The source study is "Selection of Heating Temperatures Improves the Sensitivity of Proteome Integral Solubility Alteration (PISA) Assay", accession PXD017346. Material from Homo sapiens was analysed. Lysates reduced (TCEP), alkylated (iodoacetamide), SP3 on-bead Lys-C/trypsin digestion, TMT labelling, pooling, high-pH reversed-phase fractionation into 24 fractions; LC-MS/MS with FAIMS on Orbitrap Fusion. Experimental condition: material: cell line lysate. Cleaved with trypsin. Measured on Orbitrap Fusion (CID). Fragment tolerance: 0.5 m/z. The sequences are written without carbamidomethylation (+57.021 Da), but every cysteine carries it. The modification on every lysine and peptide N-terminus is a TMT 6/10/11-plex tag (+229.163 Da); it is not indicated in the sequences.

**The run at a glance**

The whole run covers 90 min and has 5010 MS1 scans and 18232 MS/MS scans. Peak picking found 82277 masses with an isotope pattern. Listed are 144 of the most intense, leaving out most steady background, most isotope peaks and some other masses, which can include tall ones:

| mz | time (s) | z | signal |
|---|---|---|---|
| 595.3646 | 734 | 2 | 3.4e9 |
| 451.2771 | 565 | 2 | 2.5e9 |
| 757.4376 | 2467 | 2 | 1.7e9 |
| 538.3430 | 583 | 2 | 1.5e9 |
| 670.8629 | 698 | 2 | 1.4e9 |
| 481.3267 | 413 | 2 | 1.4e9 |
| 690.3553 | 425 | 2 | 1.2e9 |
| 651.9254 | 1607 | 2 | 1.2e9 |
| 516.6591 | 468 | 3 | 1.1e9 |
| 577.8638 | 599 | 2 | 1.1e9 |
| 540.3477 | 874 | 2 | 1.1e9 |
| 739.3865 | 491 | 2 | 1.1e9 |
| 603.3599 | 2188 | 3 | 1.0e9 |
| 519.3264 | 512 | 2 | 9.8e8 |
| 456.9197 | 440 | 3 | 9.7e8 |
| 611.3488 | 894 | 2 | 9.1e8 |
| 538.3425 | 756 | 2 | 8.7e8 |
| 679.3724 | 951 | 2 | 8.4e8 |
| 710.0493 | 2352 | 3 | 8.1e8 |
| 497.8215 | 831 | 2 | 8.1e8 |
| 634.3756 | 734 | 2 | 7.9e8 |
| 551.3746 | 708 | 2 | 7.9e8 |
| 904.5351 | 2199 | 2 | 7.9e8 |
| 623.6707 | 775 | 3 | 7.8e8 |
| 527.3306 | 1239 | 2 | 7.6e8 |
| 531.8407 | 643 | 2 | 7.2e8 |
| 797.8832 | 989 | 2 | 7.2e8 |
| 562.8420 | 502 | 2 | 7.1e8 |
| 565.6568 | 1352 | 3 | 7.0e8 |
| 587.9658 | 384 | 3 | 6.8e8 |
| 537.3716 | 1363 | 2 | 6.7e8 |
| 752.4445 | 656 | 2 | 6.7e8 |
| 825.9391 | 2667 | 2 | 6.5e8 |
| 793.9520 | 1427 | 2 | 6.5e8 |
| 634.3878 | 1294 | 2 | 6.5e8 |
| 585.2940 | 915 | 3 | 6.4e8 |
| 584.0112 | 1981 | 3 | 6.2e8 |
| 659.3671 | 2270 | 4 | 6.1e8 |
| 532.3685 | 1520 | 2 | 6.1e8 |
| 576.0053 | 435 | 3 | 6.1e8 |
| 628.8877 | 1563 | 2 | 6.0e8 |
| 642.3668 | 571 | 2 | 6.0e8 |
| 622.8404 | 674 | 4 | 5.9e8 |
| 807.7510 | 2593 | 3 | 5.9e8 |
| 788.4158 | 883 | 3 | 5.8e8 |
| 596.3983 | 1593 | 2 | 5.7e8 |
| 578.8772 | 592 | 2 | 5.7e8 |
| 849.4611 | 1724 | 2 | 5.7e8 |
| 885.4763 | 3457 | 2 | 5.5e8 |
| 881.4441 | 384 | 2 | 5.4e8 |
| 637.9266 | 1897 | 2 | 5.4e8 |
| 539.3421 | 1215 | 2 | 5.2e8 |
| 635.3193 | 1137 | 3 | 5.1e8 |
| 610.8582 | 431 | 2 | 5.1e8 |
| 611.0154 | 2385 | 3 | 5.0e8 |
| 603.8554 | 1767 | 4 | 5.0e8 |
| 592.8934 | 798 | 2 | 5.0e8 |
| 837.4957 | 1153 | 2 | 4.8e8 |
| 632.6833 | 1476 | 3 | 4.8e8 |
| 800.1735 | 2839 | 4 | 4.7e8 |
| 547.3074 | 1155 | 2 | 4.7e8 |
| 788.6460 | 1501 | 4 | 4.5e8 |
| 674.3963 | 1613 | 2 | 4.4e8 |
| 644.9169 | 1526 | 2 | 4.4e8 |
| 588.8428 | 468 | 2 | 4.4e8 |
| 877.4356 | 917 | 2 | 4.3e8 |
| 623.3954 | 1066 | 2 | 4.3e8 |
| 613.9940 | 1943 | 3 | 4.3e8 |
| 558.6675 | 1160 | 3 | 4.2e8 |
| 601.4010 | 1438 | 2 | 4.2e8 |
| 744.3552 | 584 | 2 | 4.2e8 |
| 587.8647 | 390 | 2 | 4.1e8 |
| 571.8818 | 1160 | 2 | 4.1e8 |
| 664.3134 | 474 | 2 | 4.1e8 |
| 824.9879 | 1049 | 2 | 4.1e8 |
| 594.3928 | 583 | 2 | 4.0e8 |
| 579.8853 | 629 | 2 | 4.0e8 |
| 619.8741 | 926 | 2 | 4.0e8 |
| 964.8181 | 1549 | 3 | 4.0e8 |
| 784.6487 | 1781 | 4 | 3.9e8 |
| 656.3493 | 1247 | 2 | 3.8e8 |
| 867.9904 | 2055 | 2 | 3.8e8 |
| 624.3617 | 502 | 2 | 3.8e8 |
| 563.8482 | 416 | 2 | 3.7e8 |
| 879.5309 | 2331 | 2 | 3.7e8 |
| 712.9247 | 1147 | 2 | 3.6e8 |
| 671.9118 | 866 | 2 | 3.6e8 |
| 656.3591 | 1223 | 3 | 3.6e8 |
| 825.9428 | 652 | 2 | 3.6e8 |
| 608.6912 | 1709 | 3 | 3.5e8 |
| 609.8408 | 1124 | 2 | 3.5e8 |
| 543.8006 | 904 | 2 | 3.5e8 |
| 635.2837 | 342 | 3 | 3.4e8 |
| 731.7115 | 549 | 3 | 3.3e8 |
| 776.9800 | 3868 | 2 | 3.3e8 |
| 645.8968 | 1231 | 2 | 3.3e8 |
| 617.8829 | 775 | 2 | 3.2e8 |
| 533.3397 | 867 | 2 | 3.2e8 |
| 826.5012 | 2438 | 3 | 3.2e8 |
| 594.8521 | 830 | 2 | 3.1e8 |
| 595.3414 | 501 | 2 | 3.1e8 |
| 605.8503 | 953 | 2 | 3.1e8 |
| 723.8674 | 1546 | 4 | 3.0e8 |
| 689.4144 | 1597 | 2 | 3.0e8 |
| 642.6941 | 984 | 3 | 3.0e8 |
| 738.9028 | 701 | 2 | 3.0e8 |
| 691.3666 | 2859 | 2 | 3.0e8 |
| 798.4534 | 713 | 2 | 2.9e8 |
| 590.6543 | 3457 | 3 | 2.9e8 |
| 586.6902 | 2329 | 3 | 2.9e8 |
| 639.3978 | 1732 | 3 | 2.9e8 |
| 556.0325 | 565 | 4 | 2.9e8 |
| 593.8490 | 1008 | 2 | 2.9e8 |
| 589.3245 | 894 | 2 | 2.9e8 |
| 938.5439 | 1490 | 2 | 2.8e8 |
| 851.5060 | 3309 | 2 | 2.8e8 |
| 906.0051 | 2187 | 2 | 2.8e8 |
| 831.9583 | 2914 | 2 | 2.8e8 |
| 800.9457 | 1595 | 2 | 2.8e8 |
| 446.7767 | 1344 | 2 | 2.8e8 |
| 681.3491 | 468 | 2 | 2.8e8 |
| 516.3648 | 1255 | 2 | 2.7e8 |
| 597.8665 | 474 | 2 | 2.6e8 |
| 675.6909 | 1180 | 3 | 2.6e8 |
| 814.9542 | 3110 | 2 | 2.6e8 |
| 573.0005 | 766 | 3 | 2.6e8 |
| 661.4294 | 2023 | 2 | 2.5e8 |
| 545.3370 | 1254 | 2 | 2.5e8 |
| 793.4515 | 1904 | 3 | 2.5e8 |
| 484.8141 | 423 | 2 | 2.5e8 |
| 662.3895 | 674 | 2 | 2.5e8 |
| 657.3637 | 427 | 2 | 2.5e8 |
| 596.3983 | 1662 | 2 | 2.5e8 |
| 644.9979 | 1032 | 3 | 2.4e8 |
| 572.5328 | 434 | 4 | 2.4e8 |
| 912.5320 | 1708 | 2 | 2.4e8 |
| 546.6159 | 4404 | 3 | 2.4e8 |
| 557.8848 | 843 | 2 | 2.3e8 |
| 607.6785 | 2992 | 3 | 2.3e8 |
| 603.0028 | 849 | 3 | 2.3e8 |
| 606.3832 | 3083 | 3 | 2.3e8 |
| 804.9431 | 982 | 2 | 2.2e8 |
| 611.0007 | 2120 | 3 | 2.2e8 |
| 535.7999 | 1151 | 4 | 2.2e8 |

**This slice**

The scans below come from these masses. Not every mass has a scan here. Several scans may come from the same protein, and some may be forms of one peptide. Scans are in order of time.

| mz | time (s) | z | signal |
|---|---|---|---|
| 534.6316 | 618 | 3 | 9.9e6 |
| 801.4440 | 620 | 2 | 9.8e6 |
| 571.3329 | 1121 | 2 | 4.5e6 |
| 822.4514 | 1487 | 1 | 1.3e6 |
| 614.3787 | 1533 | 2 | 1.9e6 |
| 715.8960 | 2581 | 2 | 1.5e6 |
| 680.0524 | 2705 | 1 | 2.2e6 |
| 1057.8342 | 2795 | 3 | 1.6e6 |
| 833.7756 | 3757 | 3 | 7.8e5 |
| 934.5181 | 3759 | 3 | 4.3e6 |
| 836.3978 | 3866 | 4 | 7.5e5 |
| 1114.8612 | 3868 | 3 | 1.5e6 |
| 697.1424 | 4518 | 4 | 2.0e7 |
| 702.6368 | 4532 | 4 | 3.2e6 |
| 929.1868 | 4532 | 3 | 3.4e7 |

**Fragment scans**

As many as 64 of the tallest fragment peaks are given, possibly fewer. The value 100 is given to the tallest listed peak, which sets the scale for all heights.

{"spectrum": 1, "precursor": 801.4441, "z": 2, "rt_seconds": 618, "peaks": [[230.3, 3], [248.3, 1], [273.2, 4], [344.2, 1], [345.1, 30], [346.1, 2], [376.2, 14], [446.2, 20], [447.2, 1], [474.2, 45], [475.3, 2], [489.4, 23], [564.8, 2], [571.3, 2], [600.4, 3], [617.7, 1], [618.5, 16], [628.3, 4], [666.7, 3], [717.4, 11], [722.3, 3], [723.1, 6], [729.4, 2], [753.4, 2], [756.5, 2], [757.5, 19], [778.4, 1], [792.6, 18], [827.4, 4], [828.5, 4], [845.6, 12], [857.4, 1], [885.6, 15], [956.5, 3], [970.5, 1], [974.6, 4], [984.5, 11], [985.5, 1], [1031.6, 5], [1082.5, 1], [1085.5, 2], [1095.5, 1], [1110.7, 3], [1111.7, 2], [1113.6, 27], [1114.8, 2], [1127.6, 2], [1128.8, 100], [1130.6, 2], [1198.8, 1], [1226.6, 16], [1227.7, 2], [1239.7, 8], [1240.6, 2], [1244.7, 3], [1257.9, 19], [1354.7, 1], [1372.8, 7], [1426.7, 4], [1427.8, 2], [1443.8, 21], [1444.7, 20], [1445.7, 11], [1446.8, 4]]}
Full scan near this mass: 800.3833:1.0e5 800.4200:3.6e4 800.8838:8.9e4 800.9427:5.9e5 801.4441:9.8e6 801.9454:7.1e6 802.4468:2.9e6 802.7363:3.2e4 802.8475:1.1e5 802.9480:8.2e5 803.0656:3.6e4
Interpreted peaks: y1 +K = 376.2 | y2 +L = 489.4 | y3 +E = 618.5 | y4 +V = 717.4 | y5 +Q = 845.6 | y6 +E = 974.6 | y7 +G = 1031.6 | y8 +P = 1128.8 | y8^2+ = 564.8 | y9 +E = 1257.9 | b1 +D = 345.1 | b2 +E = 474.2 | b3 +P = 571.3 | b4 +G = 628.3 | b5 +E = 757.5 | b6 +Q = 885.6 | b7 +V = 984.5 | b8 +E = 1113.6 | b9 +L = 1226.6 | y5-18 = 827.4 | y8-18 = 1110.7 | y9-18 = 1239.7 | a2 = 446.2 | a5 = 729.4 | a8 = 1085.5 | precursor-18^2+ = 792.6 | b2 iso1 = 475.3 | b7 iso1 = 985.5 | b8 iso1 = 1114.8 | b9 iso1 = 1227.7
Match: DEPGEQVELK
Conf.: almost certain
From: Hypoxia up-regulated protein 1 (HYOU1, Q9Y4L1)

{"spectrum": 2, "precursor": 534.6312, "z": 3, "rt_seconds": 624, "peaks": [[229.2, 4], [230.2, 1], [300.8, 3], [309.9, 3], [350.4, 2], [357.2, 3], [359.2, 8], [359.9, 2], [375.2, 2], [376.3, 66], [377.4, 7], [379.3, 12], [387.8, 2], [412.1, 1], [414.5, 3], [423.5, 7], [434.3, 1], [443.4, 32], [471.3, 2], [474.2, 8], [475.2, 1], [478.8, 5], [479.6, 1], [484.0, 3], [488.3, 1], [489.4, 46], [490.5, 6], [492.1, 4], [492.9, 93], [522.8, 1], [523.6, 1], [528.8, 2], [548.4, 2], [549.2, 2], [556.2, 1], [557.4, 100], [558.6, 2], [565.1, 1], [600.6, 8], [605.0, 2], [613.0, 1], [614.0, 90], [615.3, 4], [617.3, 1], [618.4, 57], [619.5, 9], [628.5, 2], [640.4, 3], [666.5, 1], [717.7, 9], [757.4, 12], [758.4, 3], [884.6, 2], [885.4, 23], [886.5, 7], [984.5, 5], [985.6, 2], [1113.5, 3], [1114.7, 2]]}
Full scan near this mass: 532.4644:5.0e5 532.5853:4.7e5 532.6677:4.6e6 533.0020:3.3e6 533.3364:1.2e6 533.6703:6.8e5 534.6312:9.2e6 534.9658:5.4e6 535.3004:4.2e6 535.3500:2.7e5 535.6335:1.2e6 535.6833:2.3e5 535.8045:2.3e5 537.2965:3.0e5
Same neutral mass as scan 1, in a different charge state and at about the same time. The peaks in common include scan 1's b2, b5, b6, b7, b8, y1, y2 and y3.
Interpreted peaks: y1 +K = 376.3 | y2 +L = 489.4 | y3 +E = 618.4 | y3^2+ = 309.9 | y5^2+ +QV = 423.5 | b2 +DE = 474.2 | b5 +PGE = 757.4 | b5^2+ = 379.3 | b6 +Q = 885.4 | b6^2+ = 443.4 | b7 +V = 984.5 | b7^2+ = 492.9 | b8 +E = 1113.5 | b8^2+ = 557.4 | b9^2+ +L = 614.0 | y6-18^2+ = 478.8 | b7-18^2+ = 484.0 | y1-17 or y4^2+ = 359.2 | precursor-18^3+ = 528.8 | y1 iso1 = 377.4 | b2 iso1 = 475.2 | y2 iso1 = 490.5 | y3 iso1 = 619.5 | b5 iso1 = 758.4 | b6 iso1 = 886.5 | b7 iso1 = 985.6 | b8 iso1 = 1114.7
Match: DEPGEQVELK
Conf.: almost certain
From: Hypoxia up-regulated protein 1 (HYOU1, Q9Y4L1)

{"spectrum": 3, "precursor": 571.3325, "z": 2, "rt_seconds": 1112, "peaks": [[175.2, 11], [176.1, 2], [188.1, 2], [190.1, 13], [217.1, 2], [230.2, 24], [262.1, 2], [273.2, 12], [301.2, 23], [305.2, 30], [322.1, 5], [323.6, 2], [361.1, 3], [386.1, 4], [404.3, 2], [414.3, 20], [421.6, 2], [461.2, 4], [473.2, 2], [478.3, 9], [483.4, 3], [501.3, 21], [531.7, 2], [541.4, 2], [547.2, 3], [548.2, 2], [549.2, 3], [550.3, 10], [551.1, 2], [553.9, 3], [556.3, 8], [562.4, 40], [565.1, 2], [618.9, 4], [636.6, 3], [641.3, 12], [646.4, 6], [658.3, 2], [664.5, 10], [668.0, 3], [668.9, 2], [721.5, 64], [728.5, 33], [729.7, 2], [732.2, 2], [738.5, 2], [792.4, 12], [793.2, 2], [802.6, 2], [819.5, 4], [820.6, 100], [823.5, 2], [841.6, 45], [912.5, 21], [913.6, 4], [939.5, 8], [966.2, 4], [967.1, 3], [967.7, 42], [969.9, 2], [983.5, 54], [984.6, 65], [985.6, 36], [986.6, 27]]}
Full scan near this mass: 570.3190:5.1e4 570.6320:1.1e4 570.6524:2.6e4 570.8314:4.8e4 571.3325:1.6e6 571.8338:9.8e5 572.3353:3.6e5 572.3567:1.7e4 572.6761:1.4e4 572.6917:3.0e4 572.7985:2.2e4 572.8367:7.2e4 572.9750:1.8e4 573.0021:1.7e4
Interpreted peaks: y1 +R = 175.2 | y2 +F = 322.1 | y4 +GV = 478.3 | y5 +Y = 641.3 | y6 +S = 728.5 | y7 +L = 841.6 | b1 +A = 301.2 | b2 +L = 414.3 | b3 +S = 501.3 | b4 +Y = 664.5 | b5 +G = 721.5 | b6 +V = 820.6 | b7 +F = 967.7 | y2-17 = 305.2 | b3-18 = 483.4 | b4-18 = 646.4 | b6-18 = 802.6 | a1 = 273.2 | a7 = 939.5 | precursor-18^2+ = 562.4
Match: ALSYGVFR
Conf.: almost certain
From: Hypoxia up-regulated protein 1 (HYOU1, Q9Y4L1)

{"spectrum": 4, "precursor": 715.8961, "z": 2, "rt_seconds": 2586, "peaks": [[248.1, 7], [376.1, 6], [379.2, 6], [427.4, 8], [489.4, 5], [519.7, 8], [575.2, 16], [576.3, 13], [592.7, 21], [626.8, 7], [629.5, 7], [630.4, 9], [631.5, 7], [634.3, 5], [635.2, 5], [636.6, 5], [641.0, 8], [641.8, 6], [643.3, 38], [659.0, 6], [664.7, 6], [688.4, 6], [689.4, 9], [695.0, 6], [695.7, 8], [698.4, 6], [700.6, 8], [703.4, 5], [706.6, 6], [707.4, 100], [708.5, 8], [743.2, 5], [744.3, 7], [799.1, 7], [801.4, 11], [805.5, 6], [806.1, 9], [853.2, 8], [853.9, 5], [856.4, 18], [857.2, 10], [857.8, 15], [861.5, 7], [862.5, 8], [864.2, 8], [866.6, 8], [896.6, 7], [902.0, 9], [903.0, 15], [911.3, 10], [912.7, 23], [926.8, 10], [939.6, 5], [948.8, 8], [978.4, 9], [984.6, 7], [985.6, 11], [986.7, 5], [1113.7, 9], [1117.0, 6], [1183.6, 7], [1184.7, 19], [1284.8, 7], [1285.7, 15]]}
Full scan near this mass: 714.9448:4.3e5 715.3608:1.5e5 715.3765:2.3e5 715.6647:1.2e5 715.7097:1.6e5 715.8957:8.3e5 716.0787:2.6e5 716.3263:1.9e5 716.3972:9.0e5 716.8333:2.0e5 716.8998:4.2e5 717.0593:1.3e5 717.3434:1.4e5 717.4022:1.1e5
Interpreted peaks: y2 +TQ = 248.1 | y5 +QQA = 575.2 | y6 +I = 688.4 | y7 +L = 801.4 | b3 +WDV = 630.4 | b4 +L = 743.2 | b5 +I = 856.4 | b6 +Q = 984.6 | b8 +QA = 1183.6 | b9 +T = 1284.8
Match: WDVLIQQATQ
Conf.: almost certain
From: Heterogeneous nuclear ribonucleoprotein U-like protein 1 (HNRNPUL1, Q9BUJ2)

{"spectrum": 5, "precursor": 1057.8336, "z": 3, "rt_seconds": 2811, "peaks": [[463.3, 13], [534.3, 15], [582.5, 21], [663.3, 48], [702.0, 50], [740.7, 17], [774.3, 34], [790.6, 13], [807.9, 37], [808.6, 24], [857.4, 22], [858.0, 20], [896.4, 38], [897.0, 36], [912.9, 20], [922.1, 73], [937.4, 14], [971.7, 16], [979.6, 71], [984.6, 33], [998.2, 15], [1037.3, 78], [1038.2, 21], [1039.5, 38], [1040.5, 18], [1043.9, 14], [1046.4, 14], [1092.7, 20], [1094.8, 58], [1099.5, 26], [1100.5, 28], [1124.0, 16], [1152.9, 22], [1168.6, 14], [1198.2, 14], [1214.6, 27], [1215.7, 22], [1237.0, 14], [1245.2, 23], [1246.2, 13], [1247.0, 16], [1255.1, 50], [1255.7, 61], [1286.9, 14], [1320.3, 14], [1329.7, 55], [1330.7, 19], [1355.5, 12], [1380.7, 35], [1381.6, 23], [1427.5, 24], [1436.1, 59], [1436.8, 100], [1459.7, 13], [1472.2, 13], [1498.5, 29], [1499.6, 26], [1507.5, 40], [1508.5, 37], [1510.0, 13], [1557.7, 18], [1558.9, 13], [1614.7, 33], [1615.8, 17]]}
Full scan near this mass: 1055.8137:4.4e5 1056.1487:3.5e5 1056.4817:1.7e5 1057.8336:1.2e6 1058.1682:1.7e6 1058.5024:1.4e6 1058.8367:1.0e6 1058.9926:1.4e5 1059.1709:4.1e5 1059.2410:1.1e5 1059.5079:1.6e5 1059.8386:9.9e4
Interpreted peaks: none made
Match: none found

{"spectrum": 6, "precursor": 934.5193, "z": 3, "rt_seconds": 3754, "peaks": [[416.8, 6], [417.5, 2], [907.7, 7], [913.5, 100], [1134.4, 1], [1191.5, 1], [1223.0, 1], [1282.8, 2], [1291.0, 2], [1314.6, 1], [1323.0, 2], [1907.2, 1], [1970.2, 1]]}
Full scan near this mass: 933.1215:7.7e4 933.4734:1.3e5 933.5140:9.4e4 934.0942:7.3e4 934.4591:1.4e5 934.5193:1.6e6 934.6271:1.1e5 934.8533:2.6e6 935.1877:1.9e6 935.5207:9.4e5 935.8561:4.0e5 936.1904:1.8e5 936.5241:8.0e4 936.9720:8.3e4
Interpreted peaks: y7^2+ = 416.8 | b16 = 1970.2
Match: QLTEM(ox)LPSILNQLGADSLTSLRR
Conf.: about even
From: Transcription factor BTF3 (BTF3, P20290), if the peptide is right

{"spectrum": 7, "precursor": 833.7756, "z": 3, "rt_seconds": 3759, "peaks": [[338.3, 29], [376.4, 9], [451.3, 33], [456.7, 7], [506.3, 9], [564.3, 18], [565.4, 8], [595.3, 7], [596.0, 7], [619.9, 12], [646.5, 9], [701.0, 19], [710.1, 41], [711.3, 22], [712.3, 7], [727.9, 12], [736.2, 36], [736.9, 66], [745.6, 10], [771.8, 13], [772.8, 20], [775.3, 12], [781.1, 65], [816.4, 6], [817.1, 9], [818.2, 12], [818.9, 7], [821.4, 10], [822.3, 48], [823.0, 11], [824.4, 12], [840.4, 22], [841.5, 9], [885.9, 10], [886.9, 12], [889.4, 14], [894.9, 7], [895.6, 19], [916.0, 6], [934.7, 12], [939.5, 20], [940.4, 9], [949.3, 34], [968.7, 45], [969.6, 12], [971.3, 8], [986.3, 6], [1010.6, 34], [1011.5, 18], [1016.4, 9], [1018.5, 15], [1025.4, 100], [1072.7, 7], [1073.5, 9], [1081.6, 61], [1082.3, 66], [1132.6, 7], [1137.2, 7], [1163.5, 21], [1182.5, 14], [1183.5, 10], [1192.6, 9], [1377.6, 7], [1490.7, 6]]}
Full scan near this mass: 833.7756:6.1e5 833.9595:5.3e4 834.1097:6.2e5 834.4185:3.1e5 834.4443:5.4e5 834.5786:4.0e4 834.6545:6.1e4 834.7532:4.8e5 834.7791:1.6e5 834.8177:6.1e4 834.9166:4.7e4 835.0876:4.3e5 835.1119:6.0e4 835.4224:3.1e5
Interpreted peaks: y2 +YR = 338.3 | y3 +L = 451.3 | y4 +L = 564.3 | y6 +EF = 840.4 | y7 +V = 939.5 | y8 +A = 1010.6 | y9 +A = 1081.6 | y10 +T = 1182.5 | b4 = 646.5 | b7 +TAA = 889.4 | b8 +E = 1018.5 | b9 +N = 1132.6 | b10^2+ +G = 595.3 | b12^2+ +QT = 710.1 | b13^2+ +A = 745.6 | b14^2+ +A = 781.1 | b16^2+ +VE = 894.9 | b17^2+ +F = 968.7 | b18^2+ +L = 1025.4 | b20^2+ +LY = 1163.5 | b12-18^2+ = 701.0 | b13-18^2+ = 736.2 | b14-18^2+ = 771.8 | b15-18^2+ = 821.4 | b16-18^2+ = 885.9 | b19-18^2+ = 1072.7 | y4 iso1 = 565.4 | y7 iso1 = 940.4 | y8 iso1 = 1011.5 | y10 iso1 = 1183.5
Match: TALMTAAENGQTAAVEFLLYR
Conf.: almost certain
From: Serine/threonine-protein phosphatase 6 regulatory ankyrin repeat subunit C (ANKRD52, Q8NB46)

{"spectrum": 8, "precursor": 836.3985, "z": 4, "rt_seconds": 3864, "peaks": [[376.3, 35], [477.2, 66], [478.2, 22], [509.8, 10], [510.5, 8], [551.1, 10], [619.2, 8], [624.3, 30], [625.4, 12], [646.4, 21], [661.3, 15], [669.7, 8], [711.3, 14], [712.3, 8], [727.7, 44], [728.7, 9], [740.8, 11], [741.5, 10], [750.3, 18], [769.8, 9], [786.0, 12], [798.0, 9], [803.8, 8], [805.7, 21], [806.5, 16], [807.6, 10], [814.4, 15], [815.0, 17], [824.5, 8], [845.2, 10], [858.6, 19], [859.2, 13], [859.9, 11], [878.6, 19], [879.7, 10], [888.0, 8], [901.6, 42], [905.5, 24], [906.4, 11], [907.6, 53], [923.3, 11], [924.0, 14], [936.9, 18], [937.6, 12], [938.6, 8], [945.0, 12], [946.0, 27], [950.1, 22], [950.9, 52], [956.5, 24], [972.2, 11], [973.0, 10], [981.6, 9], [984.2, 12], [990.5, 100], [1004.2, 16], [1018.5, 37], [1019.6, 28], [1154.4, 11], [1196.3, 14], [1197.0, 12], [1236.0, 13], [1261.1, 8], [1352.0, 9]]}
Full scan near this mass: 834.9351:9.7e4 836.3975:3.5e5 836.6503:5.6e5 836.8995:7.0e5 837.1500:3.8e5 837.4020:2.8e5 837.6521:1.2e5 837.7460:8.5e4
Interpreted peaks: y1 +K = 376.3 | y2 +T = 477.2 | y3 +F = 624.3 | y4 +S = 711.3 | y5 +L = 824.5 | y10^2+ = 669.7 | y12^2+ +EC = 814.4 | y13^2+ +F = 888.0 | b6 = 905.5 | b7 +I = 1018.5 | b13^2+ = 858.6 | a7 = 990.5 | y2 iso1 = 478.2 | y3 iso1 = 625.4 | y4 iso1 = 712.3 | b6 iso1 = 906.4 | b7 iso1 = 1019.6
Match: FAENDVIGCFADFECGNDVELSFTK
Conf.: almost certain
From: Heterogeneous nuclear ribonucleoprotein U-like protein 1 (HNRNPUL1, Q9BUJ2)

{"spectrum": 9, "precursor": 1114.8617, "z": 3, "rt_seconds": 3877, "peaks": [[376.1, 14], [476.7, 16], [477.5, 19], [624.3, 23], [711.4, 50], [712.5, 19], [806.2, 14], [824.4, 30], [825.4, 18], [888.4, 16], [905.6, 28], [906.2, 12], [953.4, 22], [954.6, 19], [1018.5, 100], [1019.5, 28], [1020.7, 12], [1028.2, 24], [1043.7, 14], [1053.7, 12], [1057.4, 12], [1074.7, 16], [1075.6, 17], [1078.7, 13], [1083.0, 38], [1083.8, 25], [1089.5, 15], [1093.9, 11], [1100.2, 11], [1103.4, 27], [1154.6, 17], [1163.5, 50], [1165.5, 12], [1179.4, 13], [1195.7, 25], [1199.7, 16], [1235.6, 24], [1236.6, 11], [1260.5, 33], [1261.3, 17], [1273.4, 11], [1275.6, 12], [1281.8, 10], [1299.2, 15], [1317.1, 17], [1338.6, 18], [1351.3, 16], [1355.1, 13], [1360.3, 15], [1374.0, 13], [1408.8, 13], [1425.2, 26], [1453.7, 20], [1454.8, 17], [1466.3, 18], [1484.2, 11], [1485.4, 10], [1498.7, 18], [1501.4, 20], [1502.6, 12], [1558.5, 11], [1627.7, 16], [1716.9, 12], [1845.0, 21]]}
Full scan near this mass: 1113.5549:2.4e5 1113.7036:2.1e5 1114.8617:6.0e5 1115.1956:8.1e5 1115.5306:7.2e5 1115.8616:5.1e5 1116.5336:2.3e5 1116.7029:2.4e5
The same neutral mass as scan 8, in a different charge state and at about the same time. Shared peaks include that scan's b6, b7, y1, y3, y4 and y5.
Interpreted peaks: y1 +K = 376.1 | y3 +FT = 624.3 | y4 +S = 711.4 | y5 +L = 824.4 | y6 +E = 953.4 | y9 +NDV = 1281.8 | y10 +G = 1338.6 | y11 +C = 1498.7 | y12 +E = 1627.7 | y18^2+ = 1163.5 | b6 = 905.6 | b7 +I = 1018.5 | b8 +G = 1075.6 | b9 +C = 1235.6 | b11 +FA = 1453.7 | b19^2+ = 1195.7 | b20^2+ +E = 1260.5 | b21^2+ +L = 1317.1 | b22^2+ +S = 1360.3 | b8-18 = 1057.4 | b22-18^2+ = 1351.3 | y6^2+ or y2 = 477.5 | b5 or y12-17^2+ = 806.2 | b6-17 or y13^2+ = 888.4 | b24^2+ or y24^2+ = 1484.2 | y4 iso1 = 712.5 | y5 iso1 = 825.4 | b7 iso1 = 1019.5 | b9 iso1 = 1236.6 | b11 iso1 = 1454.8
Match: FAENDVIGCFADFECGNDVELSFTK
Conf.: almost certain
From: Heterogeneous nuclear ribonucleoprotein U-like protein 1 (HNRNPUL1, Q9BUJ2)

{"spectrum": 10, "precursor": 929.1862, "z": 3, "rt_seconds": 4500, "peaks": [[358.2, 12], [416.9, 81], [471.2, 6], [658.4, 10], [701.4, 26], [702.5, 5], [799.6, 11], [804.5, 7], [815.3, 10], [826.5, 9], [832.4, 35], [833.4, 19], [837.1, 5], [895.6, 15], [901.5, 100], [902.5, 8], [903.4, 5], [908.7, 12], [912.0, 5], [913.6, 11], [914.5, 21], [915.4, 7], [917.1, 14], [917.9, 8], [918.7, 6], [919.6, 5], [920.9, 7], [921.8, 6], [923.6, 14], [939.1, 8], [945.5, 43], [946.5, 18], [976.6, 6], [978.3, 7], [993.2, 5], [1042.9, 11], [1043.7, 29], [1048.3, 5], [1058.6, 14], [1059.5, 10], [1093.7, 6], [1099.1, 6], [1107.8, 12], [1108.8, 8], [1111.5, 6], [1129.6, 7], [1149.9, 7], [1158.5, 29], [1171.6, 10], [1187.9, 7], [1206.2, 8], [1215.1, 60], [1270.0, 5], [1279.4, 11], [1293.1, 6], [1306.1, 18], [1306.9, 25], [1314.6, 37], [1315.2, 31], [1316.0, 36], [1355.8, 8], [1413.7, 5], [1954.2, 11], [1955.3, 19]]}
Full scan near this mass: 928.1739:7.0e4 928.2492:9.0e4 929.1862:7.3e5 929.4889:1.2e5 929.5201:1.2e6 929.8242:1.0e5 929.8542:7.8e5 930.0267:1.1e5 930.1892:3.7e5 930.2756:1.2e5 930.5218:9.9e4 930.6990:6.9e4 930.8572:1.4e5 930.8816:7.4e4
Interpreted peaks: y17^2+ = 920.9 | y19^2+ +ML = 1042.9 | y20^2+ +E = 1107.8 | y21^2+ +T = 1158.5 | y22^2+ +L = 1215.1 | b1 +Q = 358.2 | b2 +L = 471.2 | b4 +TE = 701.4 | b6 +ML = 945.5 | b8 +PS = 1129.6 | b10 +IL = 1355.8 | b12^2+ +NQ = 799.6 | b22^2+ = 1306.1 | y10-17 = 1058.6 | y13-17 = 1413.7 | b5-17 = 815.3 | b8-18 = 1111.5 | y7^2+ or b5^2+ = 416.9 | b5 or y7 = 832.4 | b20^2+ or y11-17 = 1171.6 | y18 or b16 = 1954.2 | b4 iso1 = 702.5 | b6 iso1 = 946.5 | y10-17 iso1 = 1059.5
Match: QLTEMLPSILNQLGADSLTSLRR
Conf.: almost certain
From: Transcription factor BTF3 (BTF3, P20290)

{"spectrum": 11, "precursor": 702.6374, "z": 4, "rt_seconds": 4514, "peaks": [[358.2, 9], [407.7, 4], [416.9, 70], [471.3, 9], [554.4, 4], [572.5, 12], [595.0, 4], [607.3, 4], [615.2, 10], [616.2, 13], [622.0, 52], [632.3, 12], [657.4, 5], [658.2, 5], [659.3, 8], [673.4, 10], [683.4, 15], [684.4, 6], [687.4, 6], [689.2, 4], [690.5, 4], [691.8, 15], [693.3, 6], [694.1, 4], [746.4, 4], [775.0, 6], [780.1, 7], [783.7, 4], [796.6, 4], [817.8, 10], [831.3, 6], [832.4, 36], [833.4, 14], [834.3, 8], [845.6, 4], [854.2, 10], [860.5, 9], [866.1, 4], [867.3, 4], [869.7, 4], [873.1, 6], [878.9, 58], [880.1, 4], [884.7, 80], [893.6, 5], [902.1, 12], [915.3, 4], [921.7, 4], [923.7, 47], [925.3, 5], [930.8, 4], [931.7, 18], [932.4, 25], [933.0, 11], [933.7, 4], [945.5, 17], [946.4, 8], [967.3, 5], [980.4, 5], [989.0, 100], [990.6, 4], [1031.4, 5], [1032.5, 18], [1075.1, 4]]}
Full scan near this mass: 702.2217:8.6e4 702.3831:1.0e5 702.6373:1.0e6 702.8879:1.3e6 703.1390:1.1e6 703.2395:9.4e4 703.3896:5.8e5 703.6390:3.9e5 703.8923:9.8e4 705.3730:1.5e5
Interpreted peaks: none made
Match: unassigned

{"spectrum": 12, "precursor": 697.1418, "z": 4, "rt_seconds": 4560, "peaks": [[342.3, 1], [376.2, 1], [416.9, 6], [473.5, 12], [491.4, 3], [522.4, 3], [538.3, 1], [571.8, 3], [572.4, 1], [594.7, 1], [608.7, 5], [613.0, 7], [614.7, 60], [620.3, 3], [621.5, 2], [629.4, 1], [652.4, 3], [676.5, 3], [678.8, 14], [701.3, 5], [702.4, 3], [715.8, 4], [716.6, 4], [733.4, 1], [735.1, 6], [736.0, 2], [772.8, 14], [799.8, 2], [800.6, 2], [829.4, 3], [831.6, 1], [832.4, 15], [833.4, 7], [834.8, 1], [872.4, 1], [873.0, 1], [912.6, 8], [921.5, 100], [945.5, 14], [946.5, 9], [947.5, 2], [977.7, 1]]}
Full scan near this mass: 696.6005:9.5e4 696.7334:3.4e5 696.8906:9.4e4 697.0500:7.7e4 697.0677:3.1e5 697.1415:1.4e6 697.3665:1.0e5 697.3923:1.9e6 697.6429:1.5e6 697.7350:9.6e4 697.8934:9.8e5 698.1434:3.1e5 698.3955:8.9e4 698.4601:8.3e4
Interpreted peaks: y13^2+ = 715.8 | y17^3+ = 614.7 | b4 = 701.3 | b6 +ML = 945.5 | b6^2+ = 473.5 | b10^2+ = 678.8 | y14^2+ or y21^3+ = 772.8 | y7 or b5 = 832.4 | b4 iso1 = 702.4 | b6 iso1 = 946.5
Match: QLTEMLPSILNQLGADSLTSLRR
Conf.: almost certain
From: Transcription factor BTF3 (BTF3, P20290)

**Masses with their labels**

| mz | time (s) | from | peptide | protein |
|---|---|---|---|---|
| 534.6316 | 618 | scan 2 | DEPGEQVELK | HYOU1 |
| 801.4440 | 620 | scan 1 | DEPGEQVELK | HYOU1 |
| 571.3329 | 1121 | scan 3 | ALSYGVFR | HYOU1 |
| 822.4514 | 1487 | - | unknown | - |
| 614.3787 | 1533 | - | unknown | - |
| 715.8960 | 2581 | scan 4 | WDVLIQQATQ | HNRNPUL1 |
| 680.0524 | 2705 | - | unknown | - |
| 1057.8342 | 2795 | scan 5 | unknown | - |
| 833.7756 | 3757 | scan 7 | TALMTAAENGQTAAVEFLLYR | ANKRD52 |
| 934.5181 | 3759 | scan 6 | QLTEM(ox)LPSILNQLGADSLTSLRR (uncertain) | BTF3, if the peptide is right |
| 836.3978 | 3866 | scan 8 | FAENDVIGCFADFECGNDVELSFTK | HNRNPUL1 |
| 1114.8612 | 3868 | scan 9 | FAENDVIGCFADFECGNDVELSFTK | HNRNPUL1 |
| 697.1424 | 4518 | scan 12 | QLTEMLPSILNQLGADSLTSLRR | BTF3 |
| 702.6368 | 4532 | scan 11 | unknown | - |
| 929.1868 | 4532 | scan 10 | QLTEMLPSILNQLGADSLTSLRR | BTF3 |

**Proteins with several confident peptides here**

- Scans 1, 2 and 3: 2 peptides of Hypoxia up-regulated protein 1 (HYOU1, Q9Y4L1). These scans cover residues 210-217 and 614-623 of its 999 residues.
- Scans 4, 8 and 9: 2 peptides of Heterogeneous nuclear ribonucleoprotein U-like protein 1 (HNRNPUL1, Q9BUJ2). These scans cover residues 323-347 and 477-486 of its 856 residues.